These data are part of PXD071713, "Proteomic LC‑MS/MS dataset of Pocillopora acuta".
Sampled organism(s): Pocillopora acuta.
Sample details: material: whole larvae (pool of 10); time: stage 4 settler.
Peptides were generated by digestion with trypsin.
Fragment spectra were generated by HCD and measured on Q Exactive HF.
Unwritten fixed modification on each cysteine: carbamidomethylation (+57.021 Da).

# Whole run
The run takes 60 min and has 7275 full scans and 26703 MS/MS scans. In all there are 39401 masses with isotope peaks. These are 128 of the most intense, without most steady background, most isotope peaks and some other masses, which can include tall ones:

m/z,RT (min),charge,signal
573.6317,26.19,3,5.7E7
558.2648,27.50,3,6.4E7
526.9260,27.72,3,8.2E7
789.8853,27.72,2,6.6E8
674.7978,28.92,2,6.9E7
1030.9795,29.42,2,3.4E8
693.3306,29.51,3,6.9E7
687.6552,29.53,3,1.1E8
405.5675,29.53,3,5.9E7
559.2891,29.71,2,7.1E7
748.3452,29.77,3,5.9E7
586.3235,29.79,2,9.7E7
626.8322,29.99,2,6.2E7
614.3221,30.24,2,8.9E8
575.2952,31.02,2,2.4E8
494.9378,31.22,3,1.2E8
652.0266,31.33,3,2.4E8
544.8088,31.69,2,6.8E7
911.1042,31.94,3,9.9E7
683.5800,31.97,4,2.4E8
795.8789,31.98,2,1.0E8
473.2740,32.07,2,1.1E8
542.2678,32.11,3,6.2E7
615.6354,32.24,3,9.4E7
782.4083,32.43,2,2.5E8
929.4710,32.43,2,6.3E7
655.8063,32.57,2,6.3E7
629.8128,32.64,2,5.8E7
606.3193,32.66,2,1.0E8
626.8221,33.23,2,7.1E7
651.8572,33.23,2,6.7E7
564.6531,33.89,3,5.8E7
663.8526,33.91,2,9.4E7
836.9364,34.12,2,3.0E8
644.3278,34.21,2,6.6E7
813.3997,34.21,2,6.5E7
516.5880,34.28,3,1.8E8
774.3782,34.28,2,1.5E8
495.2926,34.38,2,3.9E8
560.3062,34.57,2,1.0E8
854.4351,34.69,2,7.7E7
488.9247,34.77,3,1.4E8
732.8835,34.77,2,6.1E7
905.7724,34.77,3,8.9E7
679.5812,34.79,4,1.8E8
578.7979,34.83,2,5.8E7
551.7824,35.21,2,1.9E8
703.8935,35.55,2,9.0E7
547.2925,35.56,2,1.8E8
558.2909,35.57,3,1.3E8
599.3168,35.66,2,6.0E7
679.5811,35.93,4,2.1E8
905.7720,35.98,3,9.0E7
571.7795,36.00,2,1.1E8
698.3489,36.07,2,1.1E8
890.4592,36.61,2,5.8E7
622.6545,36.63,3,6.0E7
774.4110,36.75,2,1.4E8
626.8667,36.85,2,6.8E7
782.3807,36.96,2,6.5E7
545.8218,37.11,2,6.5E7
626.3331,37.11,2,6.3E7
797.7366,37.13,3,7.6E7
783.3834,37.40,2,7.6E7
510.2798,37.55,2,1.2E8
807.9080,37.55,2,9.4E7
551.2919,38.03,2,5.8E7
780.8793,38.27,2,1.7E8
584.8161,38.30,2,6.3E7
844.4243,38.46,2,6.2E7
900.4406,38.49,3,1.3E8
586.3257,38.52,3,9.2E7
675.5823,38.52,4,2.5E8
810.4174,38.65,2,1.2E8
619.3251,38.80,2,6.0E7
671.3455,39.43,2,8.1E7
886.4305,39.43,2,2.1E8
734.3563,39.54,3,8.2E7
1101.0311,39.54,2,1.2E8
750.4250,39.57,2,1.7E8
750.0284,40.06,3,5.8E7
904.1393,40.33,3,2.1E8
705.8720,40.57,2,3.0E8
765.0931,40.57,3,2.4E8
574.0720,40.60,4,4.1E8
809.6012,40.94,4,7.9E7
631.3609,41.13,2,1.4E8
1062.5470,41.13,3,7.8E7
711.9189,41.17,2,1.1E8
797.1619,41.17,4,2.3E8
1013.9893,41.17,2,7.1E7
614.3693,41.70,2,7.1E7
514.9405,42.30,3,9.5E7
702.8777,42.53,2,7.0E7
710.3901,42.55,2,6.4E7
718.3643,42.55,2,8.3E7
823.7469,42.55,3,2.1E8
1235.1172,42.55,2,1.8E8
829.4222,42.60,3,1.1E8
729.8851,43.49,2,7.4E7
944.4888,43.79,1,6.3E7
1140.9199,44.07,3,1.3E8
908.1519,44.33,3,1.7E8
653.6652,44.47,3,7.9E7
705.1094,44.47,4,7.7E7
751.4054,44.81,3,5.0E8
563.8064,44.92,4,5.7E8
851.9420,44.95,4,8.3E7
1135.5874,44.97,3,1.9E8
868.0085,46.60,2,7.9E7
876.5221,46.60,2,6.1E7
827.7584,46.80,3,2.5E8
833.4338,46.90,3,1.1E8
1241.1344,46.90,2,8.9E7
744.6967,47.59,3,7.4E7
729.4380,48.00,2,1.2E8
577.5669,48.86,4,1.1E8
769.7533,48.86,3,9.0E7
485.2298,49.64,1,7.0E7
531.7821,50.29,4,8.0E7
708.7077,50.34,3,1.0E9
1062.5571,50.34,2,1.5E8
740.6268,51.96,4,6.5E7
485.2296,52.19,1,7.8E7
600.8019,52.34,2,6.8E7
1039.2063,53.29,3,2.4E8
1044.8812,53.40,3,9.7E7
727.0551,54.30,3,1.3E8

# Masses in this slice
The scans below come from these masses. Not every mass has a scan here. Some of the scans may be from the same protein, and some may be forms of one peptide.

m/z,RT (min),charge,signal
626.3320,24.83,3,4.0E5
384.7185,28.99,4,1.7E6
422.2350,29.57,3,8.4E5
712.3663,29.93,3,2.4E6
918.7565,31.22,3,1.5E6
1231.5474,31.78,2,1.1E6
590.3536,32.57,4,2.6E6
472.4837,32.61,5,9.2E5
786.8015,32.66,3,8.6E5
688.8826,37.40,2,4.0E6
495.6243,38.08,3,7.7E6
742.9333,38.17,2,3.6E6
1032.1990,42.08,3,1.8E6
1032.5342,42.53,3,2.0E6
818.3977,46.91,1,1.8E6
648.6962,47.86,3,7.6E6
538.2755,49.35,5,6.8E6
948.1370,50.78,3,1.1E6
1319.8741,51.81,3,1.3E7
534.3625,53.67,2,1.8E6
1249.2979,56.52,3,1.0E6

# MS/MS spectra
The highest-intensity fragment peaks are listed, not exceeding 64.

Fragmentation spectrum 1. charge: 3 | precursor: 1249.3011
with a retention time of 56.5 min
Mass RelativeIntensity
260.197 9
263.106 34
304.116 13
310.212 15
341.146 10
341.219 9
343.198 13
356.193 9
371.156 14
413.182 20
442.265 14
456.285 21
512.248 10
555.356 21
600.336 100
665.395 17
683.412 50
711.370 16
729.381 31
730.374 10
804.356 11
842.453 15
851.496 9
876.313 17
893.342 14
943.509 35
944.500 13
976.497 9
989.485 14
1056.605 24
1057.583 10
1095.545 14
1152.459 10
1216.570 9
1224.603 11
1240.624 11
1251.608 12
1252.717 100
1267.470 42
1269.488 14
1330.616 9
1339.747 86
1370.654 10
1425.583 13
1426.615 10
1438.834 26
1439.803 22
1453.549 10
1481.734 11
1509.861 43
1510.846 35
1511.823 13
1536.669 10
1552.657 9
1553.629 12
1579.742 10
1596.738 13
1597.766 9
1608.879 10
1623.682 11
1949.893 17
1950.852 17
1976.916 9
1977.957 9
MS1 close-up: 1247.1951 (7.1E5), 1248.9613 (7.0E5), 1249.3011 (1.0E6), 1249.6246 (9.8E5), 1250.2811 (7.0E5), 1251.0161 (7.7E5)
Peak annotations: 260.197 y2 +LK, 600.336 y5 +PQD, 729.381 y6 +E, 842.453 y7 +I, 943.509 y8 +T, 1056.605 y9 +L, 1252.717 y11 +PV, 1339.747 y12 +S, 1438.834 y13 +V, 1509.861 y14 +A, 456.285 b4, 555.356 b5 +V, 683.412 b6 +Q, 851.496 b8 +PA, 1949.893 b17, 711.370 y6-18, 356.193 y6-18^2+, 310.212 b3-18, 665.395 b6-18, 263.106 internal DF, 341.146 internal PQD, 341.219 internal LQV, 343.198 internal TLQ, 442.265 internal TLQV
Best match: ITLQVQPADESFNDFEDWVAVSPVLTIEPQDLK selected as M+2
Certainty: 85%
Also possible: other (prob. 15%)
From: Ankyrin (PMEA_00024944, A0AAU9XL53, Pocillopora meandrina)

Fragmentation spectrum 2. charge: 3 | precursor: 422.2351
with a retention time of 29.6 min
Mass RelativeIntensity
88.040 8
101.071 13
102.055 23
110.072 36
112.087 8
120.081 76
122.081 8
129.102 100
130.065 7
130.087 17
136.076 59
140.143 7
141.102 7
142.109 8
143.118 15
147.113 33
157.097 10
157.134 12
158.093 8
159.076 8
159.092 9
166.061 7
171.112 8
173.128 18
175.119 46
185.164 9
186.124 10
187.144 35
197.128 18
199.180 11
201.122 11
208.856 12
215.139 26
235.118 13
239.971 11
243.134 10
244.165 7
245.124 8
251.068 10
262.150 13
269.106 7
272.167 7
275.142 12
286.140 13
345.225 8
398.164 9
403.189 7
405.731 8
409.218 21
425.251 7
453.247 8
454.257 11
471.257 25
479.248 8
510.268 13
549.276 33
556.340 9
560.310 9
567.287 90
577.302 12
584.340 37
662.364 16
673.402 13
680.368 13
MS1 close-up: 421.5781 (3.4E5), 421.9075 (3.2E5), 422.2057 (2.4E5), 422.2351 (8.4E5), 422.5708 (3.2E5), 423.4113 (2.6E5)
Peak annotations: no assignments
Best match: none found

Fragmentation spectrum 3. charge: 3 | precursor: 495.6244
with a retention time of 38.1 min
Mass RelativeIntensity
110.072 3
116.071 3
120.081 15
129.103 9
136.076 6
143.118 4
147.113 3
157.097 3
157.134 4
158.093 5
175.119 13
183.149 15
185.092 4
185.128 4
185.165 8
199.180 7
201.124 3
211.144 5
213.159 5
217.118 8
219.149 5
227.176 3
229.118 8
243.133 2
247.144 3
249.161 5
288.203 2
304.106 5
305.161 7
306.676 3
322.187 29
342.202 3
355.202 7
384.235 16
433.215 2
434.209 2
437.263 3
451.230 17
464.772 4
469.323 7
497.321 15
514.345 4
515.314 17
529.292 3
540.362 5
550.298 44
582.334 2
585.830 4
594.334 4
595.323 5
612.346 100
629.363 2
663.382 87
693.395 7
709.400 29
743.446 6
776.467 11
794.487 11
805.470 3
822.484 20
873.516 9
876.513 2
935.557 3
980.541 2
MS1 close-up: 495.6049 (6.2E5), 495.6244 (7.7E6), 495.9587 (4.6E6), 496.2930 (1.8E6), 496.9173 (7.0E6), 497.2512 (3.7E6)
Peak annotations: 175.119 y1 +R, 322.187 y2 +F, 451.230 y3 +E, 550.298 y4 +V, 663.382 y5 +L, 776.467 y6 +I, 873.516 y7 +P, 437.263 y7^2+, 384.235 b4, 497.321 b5 +I, 249.161 b5^2+, 612.346 b6 +D, 306.676 b6^2+, 709.400 b7 +P, 355.202 b7^2+, 822.484 b8 +I, 158.093 y1-17, 305.161 y2-17, 433.215 y3-18, 120.081 b2-17^2+, 594.334 b6-18, 595.323 b6-17, 469.323 a5, 794.487 a8, 129.103 internal VG-28, 157.097 internal VG, 157.134 internal AI-28, 183.149 internal PI-28, 185.128 internal AI, 185.165 internal LV-28, 199.180 internal IL-28, 201.124 internal ID-28, 211.144 internal PI, 213.159 internal LV, 227.176 internal IL, 229.118 internal ID, 342.202 internal LVE
Best match: RVGAIDPILVEFR
Certainty: 99%
From: a variant or close relative of Uncharacterized protein (pdam_00017406, A0A3M6V513, Pocillopora damicornis)

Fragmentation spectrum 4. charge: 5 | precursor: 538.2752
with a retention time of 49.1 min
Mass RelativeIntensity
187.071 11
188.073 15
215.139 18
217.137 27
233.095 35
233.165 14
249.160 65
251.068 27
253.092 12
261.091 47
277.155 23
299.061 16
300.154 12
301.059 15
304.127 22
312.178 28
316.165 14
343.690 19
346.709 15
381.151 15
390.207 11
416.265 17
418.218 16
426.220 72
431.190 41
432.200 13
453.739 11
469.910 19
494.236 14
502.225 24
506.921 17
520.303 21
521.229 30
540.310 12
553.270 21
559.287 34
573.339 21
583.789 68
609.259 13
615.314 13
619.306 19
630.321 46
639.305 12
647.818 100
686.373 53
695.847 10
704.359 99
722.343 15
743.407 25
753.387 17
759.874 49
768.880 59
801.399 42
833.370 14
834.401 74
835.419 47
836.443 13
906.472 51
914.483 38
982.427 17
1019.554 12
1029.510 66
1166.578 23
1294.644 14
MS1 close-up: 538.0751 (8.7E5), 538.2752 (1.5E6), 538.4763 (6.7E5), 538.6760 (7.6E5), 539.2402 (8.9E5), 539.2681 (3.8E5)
Peak annotations: 312.178 y2 +HR, 277.155 b2 +YL, 573.339 b5 +KPA, 835.419 b7 +FD, 418.218 b7^2+, 906.472 b8 +A, 453.739 b8^2+, 1019.554 b9 +L, 1166.578 b10 +M[Oxidation], 583.789 b10^2+, 753.387 b20^3+, 249.160 a2, 300.154 internal DAL, 316.165 internal PAF, 431.190 internal PAFD, 502.225 internal PAFDA, 615.314 internal PAFDAL
Best match: YLKPAFDALM[Oxidation]RIGGYDLGFLDHR selected as M+3
Certainty: 45%
Also possible: other (prob. 55%)
From: a variant or close relative of Uncharacterized protein (pdam_00017406, A0A3M6V513, Pocillopora damicornis), if the peptide is right

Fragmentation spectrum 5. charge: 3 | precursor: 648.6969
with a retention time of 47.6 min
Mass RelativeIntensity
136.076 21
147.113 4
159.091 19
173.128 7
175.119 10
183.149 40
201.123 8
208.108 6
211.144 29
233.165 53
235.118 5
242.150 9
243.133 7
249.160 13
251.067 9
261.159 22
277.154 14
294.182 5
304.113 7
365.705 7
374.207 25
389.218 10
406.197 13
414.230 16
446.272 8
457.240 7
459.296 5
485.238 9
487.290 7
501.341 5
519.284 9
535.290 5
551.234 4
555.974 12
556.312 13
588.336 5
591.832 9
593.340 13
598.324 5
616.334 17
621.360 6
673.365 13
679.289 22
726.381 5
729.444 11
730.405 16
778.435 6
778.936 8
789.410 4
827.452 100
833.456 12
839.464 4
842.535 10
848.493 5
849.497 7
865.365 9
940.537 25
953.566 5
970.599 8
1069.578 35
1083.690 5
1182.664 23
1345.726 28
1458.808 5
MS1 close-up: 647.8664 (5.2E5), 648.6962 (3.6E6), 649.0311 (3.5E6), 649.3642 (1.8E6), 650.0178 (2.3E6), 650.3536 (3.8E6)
Peak annotations: 175.119 y1 +R, 446.272 y4 +SAL, 593.340 y5 +F, 730.405 y6 +H, 365.705 y6^2+, 827.452 y7 +P, 414.230 y7^2+, 940.537 y8 +L, 1069.578 y9 +E, 535.290 y9^2+, 1182.664 y10 +L, 591.832 y10^2+, 1345.726 y11 +Y, 673.365 y11^2+, 1458.808 y12 +I, 778.435 y13^2+ +P, 261.159 b2 +FL, 389.218 b3 +Q, 833.456 y14-18^2+, 233.165 a2, 183.149 internal PI-28, 211.144 internal PI, 235.118 internal PH, 242.150 internal LQ, 243.133 internal LE, 249.160 internal IY-28, 277.154 internal IY, 374.207 internal PIY, 406.197 internal YLE, 487.290 internal PIYL, 519.284 internal IYLE, 616.334 internal PIYLE, 136.076 Y immonium, 778.936 y13^2+ M+1
Best match: FLQPIYLELPHFSALR
Certainty: 99%
From: Ankyrin (PMEA_00024944, A0AAU9XL53, Pocillopora meandrina)

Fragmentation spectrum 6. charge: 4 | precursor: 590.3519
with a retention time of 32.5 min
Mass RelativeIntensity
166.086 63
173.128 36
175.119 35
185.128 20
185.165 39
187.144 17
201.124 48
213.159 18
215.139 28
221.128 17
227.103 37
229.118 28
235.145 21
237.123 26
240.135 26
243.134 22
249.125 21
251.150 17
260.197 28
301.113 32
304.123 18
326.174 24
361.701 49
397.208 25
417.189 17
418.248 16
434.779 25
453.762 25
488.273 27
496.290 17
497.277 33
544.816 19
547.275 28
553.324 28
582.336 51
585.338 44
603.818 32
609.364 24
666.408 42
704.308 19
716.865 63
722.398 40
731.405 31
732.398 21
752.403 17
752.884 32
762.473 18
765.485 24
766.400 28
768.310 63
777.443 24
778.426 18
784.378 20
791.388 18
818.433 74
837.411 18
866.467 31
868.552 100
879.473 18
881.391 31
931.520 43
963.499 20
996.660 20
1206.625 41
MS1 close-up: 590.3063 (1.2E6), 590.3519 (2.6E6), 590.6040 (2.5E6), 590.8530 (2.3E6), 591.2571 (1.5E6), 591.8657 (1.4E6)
Peak annotations: 260.197 y2 +LK, 187.144 y3^2+ +L, 868.552 y8, 434.779 y8^2+, 996.660 y9 +K, 762.473 y15^2+, 585.338 b6, 722.398 b7 +H, 361.701 b7^2+, 418.248 b8^2+ +I, 453.762 b9^2+ +A, 497.277 b10^2+ +S, 488.273 b10-18^2+, 544.816 b11-18^2+, 397.208 internal PAVE, 609.364 internal PAVEVL
Best match: KGNTALHIASLAGQKPAVEVLLK
Certainty: 90%
From: Ankyrin (PMEA_00024944, A0AAU9XL53, Pocillopora meandrina)

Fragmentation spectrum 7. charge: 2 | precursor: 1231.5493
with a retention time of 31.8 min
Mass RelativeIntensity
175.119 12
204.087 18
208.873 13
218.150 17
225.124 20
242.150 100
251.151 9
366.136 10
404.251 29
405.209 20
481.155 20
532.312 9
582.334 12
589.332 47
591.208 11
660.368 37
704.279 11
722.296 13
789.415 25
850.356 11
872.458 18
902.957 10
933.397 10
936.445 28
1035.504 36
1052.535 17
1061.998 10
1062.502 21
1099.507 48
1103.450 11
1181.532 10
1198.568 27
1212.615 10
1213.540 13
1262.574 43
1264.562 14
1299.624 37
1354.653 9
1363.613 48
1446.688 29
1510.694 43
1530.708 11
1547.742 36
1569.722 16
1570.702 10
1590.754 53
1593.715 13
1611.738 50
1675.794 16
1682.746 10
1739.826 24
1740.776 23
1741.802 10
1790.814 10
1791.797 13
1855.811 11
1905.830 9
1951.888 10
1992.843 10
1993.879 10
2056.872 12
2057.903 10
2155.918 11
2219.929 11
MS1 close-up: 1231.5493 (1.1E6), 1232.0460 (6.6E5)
Peak annotations: 218.150 y2 +AK, 404.251 y4 +SV, 532.312 y5 +Q, 589.332 y6 +G, 660.368 y7 +A, 789.415 y8 +E, 936.445 y9 +M[Oxidation], 1099.507 y10 +Y, 1262.574 y11 +Y, 1363.613 y12 +T, 1510.694 y13 +F, 1611.738 y14 +T, 1682.746 y15 +A, 1739.826 y16 +G, 2056.872 y19 +SDD, 2219.929 y20 +Y, 242.150 b2 +LQ, 405.209 b3 +Y, 722.296 b6 +SDD, 850.356 b8 +GA, 1035.504 y10-64, 1198.568 y11-64, 1299.624 y12-64, 1446.688 y13-64, 1547.742 y14-64, 1593.715 y14-18, 1675.794 y16-64, 1790.814 y17-64, 225.124 b2-17, 704.279 b6-18, 933.397 b9-18, 1181.532 b11-18, 481.155 internal YSDD
Best match: LQYSDDGATFTYYM[Oxidation]EAGQSVAK selected as M+1
Certainty: 99%
From: a variant or close relative of Uncharacterized protein (pdam_00017406, A0A3M6V513, Pocillopora damicornis)

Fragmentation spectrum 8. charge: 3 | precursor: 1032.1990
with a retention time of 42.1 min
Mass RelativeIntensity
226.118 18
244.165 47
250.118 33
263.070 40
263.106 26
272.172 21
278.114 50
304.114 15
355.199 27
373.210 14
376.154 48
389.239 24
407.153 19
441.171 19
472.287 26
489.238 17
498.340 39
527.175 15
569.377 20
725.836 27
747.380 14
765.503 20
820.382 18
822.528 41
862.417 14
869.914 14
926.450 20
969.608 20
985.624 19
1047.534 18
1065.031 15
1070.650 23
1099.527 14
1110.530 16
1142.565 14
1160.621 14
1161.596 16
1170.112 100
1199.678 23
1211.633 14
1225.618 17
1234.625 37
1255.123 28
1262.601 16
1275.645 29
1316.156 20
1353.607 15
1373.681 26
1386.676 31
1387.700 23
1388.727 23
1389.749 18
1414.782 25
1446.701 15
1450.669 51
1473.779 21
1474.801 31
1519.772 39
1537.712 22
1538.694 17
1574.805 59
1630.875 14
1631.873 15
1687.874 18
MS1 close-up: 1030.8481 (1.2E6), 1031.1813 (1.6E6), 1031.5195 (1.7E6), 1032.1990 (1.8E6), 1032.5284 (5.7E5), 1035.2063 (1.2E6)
Peak annotations: 472.287 y4, 747.380 y6 +M[Oxidation]Q, 862.417 y7 +D, 1110.530 y9 +TF, 1353.607 y12 +GGE, 1450.669 y13 +P, 725.836 y13^2+, 1537.712 y14 +S, 1473.779 y27^2+, 985.624 b9, 1386.676 y13-64
Best match: FSKPVTVIIPTPLYSPGGETFDM[Oxidation]QPSLR selected as M+1
Certainty: 90%
From: a variant or close relative of Ankyrin (PMEA_00024944, A0AAU9XL53, Pocillopora meandrina)

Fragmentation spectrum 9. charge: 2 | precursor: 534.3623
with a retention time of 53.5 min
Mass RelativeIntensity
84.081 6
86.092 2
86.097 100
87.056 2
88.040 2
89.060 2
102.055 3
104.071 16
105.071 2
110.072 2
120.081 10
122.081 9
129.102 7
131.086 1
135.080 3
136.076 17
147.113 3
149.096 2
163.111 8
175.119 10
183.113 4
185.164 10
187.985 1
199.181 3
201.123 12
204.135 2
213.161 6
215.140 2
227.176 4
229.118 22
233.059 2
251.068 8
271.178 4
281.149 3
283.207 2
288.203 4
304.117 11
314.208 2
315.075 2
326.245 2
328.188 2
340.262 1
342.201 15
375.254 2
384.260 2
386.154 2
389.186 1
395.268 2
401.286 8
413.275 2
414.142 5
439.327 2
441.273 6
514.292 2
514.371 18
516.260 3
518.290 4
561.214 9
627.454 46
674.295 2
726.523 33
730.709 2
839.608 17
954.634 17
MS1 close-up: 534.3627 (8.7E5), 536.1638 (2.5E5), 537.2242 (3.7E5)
Peak annotations: 175.119 y1 +R, 288.203 y2 +L, 401.286 y3 +L, 514.371 y4 +I, 627.454 y5 +L, 726.523 y6 +V, 839.608 y7 +I, 954.634 y8 +D, 229.118 b2 +ID, 342.201 b3 +I, 441.273 b4 +V, 271.178 y2-17, 384.260 y3-17, 201.123 a2, 314.208 a3, 413.275 a4, 185.164 internal IV-28, 199.181 internal LI-28, 213.161 internal IV, 227.176 internal LI, 326.245 internal IVL, 328.188 internal DIV, 340.262 internal LIL, 439.327 internal IVLI, 86.097 L/I immonium, 88.040 D immonium
Best match: IDIVLILLR
Certainty: 99%
From: Ankyrin (PMEA_00024944, A0AAU9XL53, Pocillopora meandrina)

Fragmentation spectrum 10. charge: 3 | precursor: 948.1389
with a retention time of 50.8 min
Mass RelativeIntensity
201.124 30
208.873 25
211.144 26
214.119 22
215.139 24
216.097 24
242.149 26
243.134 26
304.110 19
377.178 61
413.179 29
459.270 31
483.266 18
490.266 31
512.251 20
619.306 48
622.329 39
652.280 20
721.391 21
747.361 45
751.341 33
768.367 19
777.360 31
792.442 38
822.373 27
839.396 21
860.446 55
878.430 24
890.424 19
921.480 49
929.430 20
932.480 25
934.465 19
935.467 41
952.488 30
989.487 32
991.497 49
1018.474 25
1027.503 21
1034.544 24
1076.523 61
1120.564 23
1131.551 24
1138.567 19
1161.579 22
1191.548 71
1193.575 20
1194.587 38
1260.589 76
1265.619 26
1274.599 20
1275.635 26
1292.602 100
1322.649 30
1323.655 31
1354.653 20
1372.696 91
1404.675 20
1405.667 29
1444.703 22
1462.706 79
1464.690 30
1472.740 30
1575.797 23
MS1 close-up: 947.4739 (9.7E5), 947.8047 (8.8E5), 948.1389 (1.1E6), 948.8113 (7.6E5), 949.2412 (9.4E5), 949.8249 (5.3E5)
Peak annotations: 377.178 y3 +SDR, 490.266 y4 +I, 619.306 y5 +E, 747.361 y6 +Q, 860.446 y7 +L, 989.487 y8 +E, 1076.523 y9 +S, 1191.548 y10 +D, 1292.602 y11 +T, 1405.667 y12 +L, 1462.706 y13 +G, 1575.797 y14 +L, 214.119 b2 +NV, 768.367 b7, 839.396 b8 +A, 952.488 b9 +L, 1265.619 b12 +GQQ, 1274.599 y11-18, 1444.703 y13-18, 652.280 b6-17, 751.341 b7-17, 822.373 b8-17, 934.465 b9-18, 935.467 b9-17, 991.497 b10-18, 201.124 internal IS, 215.139 internal LT, 242.149 internal QL, 243.134 internal EL
Best match: NVGPDWVALGQQLGLTDSELQEISDR selected as M+2
Certainty: 90%
From: Ankyrin (PMEA_00024944, A0AAU9XL53, Pocillopora meandrina)

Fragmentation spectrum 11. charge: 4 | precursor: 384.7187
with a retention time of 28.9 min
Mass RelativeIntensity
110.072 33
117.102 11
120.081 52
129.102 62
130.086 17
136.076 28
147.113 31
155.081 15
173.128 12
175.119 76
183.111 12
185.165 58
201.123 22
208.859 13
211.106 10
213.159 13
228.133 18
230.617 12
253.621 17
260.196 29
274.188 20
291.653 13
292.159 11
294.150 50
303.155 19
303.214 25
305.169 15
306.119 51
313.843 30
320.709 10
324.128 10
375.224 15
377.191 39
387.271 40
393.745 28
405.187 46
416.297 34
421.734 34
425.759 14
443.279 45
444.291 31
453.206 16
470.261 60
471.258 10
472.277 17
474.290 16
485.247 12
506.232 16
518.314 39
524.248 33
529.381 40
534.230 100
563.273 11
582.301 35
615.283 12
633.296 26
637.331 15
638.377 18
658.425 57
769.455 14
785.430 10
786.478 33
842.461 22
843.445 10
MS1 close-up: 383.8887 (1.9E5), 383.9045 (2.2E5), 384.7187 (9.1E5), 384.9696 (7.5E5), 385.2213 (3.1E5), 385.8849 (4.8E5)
Peak annotations: 175.119 y1 +R, 303.214 y2 +K, 416.297 y3 +L, 529.381 y4 +L, 658.425 y5 +E, 786.478 y6 +Q, 393.745 y6^2+, 443.279 y7^2+ +V, 324.128 b3 +EGH, 320.709 y5-18^2+, 769.455 y6-17, 306.119 b3-18, 405.187 b4-18, 534.230 b5-18, 633.296 b6-18, 470.261 internal VQEL, 110.072 H immonium
Best match: EGHVEVVQELLKR
Certainty: 99%
From: Ankyrin (PMEA_00024944, A0AAU9XL53, Pocillopora meandrina)
Likely interfering peptide: SLHDAIMIVR [z=3] - 201.123 b2, 274.188 y2, 387.271 y3, 453.206 b4, 518.314 y4, 524.248 b5, 637.331 b6

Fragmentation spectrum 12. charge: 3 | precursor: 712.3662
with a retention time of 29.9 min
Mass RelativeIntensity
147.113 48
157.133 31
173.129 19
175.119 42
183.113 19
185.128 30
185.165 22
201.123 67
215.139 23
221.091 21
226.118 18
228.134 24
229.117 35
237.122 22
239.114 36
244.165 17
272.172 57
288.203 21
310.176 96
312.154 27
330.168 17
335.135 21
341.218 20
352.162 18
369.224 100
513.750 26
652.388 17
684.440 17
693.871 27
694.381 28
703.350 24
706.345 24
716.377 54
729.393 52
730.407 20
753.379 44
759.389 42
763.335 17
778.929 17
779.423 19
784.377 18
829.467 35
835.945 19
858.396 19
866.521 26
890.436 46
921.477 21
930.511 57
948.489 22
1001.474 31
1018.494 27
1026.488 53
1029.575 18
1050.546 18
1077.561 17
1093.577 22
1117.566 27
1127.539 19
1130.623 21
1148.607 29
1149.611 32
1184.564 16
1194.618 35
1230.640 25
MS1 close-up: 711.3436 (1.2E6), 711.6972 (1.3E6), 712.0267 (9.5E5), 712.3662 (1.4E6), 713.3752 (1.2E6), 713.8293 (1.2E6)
Peak annotations: 147.113 y1 +K, 310.176 y2 +Y, 753.379 y7, 890.436 y8 +H, 1018.494 y9 +Q, 1117.566 y10 +V, 1230.640 y11 +L, 693.871 y13^2+ +GV, 729.393 y14^2+ +A, 778.929 y15^2+ +V, 835.945 y16^2+ +N, 221.091 b2 +YG, 335.135 b3 +N, 1001.474 y9-17, 948.489 y18-17^2+, 228.134 internal VAG, 341.218 internal LVQ
Best match: YGNQNVAGVLVQHGASIDYK selected as M+2
Certainty: 98%
From: Ankyrin (PMEA_00024944, A0AAU9XL53, Pocillopora meandrina)

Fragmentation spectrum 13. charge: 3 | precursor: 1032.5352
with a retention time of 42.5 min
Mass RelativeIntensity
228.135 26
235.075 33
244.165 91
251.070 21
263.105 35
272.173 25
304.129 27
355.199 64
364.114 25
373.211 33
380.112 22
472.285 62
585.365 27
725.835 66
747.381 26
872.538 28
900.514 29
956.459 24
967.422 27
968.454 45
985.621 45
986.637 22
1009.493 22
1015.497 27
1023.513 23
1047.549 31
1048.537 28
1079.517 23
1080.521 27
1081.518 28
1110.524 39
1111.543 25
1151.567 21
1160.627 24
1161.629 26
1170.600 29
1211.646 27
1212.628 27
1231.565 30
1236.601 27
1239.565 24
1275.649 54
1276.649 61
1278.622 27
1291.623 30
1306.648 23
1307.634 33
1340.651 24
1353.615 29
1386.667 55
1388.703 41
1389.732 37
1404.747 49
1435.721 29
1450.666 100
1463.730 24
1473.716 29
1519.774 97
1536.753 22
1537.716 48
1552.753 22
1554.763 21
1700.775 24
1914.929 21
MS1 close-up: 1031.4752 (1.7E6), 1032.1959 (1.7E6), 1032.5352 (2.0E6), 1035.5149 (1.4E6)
Peak annotations: 472.285 y4, 747.381 y6 +M[Oxidation]Q, 1009.493 y8 +FD, 1110.524 y9 +T, 1239.565 y10 +E, 1353.615 y12 +GG, 1450.666 y13 +P, 725.835 y13^2+, 1537.716 y14 +S, 1700.775 y15 +Y, 1111.543 y20^2+, 872.538 b8, 985.621 b9 +I, 228.135 y4-17^2+, 1386.667 y13-64
Best match: FSKPVTVIIPTPLYSPGGETFDM[Oxidation]QPSLR selected as M+2
Certainty: 90%
From: a variant or close relative of Ankyrin (PMEA_00024944, A0AAU9XL53, Pocillopora meandrina)

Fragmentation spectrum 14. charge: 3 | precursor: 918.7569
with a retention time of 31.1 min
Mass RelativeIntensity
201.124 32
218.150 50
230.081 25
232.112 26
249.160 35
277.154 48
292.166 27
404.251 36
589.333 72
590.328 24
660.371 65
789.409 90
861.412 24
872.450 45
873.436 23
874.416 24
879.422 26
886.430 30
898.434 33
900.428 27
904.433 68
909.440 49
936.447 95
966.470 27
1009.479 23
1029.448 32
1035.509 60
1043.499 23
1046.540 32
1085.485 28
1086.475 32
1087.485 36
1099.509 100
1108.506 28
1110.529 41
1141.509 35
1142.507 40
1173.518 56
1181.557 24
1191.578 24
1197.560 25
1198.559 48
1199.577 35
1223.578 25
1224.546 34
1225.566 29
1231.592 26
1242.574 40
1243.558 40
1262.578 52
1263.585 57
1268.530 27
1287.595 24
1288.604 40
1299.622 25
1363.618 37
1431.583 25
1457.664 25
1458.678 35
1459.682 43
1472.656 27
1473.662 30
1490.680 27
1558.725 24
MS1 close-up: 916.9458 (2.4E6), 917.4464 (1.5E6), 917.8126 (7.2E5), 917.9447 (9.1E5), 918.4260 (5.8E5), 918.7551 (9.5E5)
Peak annotations: 218.150 y2 +AK, 404.251 y4 +SV, 589.333 y6 +GQ, 660.371 y7 +A, 789.409 y8 +E, 936.447 y9 +M[Oxidation], 1099.509 y10 +Y, 1262.578 y11 +Y, 1363.618 y12 +T, 292.166 b2 +YK, 898.434 b7, 1141.509 b10 +DGA, 1242.574 b11 +T, 1490.680 b13 +FT, 201.124 y2-17, 872.450 y9-64, 1035.509 y10-64, 1299.622 y12-64, 1224.546 b11-18, 1472.656 b13-18, 1473.662 b13-17, 1142.507 b10 M+1, 1263.585 y11 M+1
Best match: YKLQYSDDGATFTYYM[Oxidation]EAGQSVAK selected as M+2
Certainty: 99%
From: a variant or close relative of Uncharacterized protein (pdam_00017406, A0A3M6V513, Pocillopora damicornis)

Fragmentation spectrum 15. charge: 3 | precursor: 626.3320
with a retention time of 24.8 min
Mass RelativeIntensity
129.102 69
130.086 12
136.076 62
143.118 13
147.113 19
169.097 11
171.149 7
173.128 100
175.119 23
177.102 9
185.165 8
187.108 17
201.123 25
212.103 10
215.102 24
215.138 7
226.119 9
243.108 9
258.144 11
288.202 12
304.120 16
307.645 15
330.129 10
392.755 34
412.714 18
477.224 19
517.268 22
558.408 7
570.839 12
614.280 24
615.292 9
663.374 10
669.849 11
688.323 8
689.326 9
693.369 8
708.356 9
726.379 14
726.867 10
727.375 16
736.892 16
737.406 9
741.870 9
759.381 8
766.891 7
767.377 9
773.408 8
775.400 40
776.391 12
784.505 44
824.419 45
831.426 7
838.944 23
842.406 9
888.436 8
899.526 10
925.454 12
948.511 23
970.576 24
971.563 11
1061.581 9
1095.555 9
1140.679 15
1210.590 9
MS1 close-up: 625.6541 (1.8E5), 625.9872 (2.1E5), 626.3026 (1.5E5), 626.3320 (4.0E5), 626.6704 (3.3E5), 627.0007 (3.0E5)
Peak annotations: 175.119 y1 +R, 477.224 y4 +CAA, 614.280 y5 +H, 307.645 y5^2+, 727.375 y6 +L, 824.419 y7 +P, 412.714 y7^2+, 925.454 y8 +T, 1210.590 y11 +DGL, 669.849 y12^2+ +K, 726.867 y13^2+ +N, 775.400 y14^2+ +P, 517.268 y14^3+, 215.102 b2 +VD, 766.891 y14-17^2+, 187.108 a2
Best match: VDIPNKDGLTPLHCAAR
Certainty: 90%
From: Ankyrin (PMEA_00024944, A0AAU9XL53, Pocillopora meandrina)

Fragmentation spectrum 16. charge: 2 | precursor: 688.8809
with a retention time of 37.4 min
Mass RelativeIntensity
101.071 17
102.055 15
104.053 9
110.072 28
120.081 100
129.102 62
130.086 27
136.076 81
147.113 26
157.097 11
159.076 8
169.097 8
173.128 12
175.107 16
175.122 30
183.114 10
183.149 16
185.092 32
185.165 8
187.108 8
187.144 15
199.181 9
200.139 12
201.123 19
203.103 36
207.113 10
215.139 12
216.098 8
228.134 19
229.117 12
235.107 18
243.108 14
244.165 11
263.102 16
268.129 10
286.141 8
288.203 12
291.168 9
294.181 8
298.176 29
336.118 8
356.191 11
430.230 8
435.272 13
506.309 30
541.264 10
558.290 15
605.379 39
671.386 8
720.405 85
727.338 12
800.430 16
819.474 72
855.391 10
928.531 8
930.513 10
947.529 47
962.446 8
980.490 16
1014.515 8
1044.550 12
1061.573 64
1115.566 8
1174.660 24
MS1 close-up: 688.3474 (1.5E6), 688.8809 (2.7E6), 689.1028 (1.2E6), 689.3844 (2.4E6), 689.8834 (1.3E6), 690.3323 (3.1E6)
Peak annotations: 175.122 y1 +R, 288.203 y2 +L, 435.272 y3 +F, 506.309 y4 +A, 605.379 y5 +V, 720.405 y6 +D, 819.474 y7 +V, 947.529 y8 +Q, 1061.573 y9 +N, 1174.660 y10 +L, 203.103 b2 +TT, 430.230 b4 +LN, 558.290 b5 +Q, 930.513 y8-17, 1044.550 y9-17, 185.092 b2-18, 298.176 b3-18, 541.264 b5-17, 175.107 a2, 187.144 internal TL-28, 200.139 internal LN-28, 215.139 internal TL, 228.134 internal LN, 243.108 internal NQ, 286.141 internal DVA, 356.191 internal LNQ, 101.071 Q immonium, 120.081 F immonium
Best match: TTLNQVDVAFLR
Certainty: 99%
From: Ankyrin (PMEA_00024944, A0AAU9XL53, Pocillopora meandrina)

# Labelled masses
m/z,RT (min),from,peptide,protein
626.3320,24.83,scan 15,VDIPNKDGLTPLHCAAR,Ankyrin (A0AAU9XL53)
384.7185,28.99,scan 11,EGHVEVVQELLKR,Ankyrin (A0AAU9XL53)
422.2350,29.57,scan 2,no label,-
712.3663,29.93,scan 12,YGNQNVAGVLVQHGASIDYK selected as M+2,Ankyrin (A0AAU9XL53)
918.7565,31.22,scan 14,YKLQYSDDGATFTYYM[Oxidation]EAGQSVAK selected as M+2,a variant or close relative of Uncharacterized protein (A0A3M6V513)
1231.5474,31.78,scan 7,LQYSDDGATFTYYM[Oxidation]EAGQSVAK selected as M+1,a variant or close relative of Uncharacterized protein (A0A3M6V513)
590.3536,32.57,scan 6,KGNTALHIASLAGQKPAVEVLLK,Ankyrin (A0AAU9XL53)
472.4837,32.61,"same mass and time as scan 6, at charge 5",KGNTALHIASLAGQKPAVEVLLK,Ankyrin (A0AAU9XL53)
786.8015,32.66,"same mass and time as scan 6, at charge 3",KGNTALHIASLAGQKPAVEVLLK,Ankyrin (A0AAU9XL53)
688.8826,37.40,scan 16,TTLNQVDVAFLR,Ankyrin (A0AAU9XL53)
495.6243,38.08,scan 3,RVGAIDPILVEFR,a variant or close relative of Uncharacterized protein (A0A3M6V513)
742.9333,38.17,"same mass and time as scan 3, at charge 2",RVGAIDPILVEFR,a variant or close relative of Uncharacterized protein (A0A3M6V513)
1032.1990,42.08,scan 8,FSKPVTVIIPTPLYSPGGETFDM[Oxidation]QPSLR selected as M+1,a variant or close relative of Ankyrin (A0AAU9XL53)
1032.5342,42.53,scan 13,FSKPVTVIIPTPLYSPGGETFDM[Oxidation]QPSLR selected as M+2,a variant or close relative of Ankyrin (A0AAU9XL53)
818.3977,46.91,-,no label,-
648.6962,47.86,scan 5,FLQPIYLELPHFSALR,Ankyrin (A0AAU9XL53)
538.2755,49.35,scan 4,YLKPAFDALM[Oxidation]RIGGYDLGFLDHR selected as M+3 (only a guess),"a variant or close relative of Uncharacterized protein (A0A3M6V513), if the peptide is right"
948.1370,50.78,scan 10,NVGPDWVALGQQLGLTDSELQEISDR selected as M+2,Ankyrin (A0AAU9XL53)
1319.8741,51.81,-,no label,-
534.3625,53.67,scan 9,IDIVLILLR,Ankyrin (A0AAU9XL53)
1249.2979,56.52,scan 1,ITLQVQPADESFNDFEDWVAVSPVLTIEPQDLK selected as M+2,Ankyrin (A0AAU9XL53)

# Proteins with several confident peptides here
- Scans 1, 5, 6, 8, 9, 10, 11, 12, 13, 15 and 16: 10 peptides of Ankyrin (PMEA_00024944, A0AAU9XL53, Pocillopora meandrina) or of its close relatives.
- Scans 3, 7 and 14: 3 peptides of Uncharacterized protein (pdam_00017406, A0A3M6V513, Pocillopora damicornis) or of its close relatives. Scan 4 may belong here too.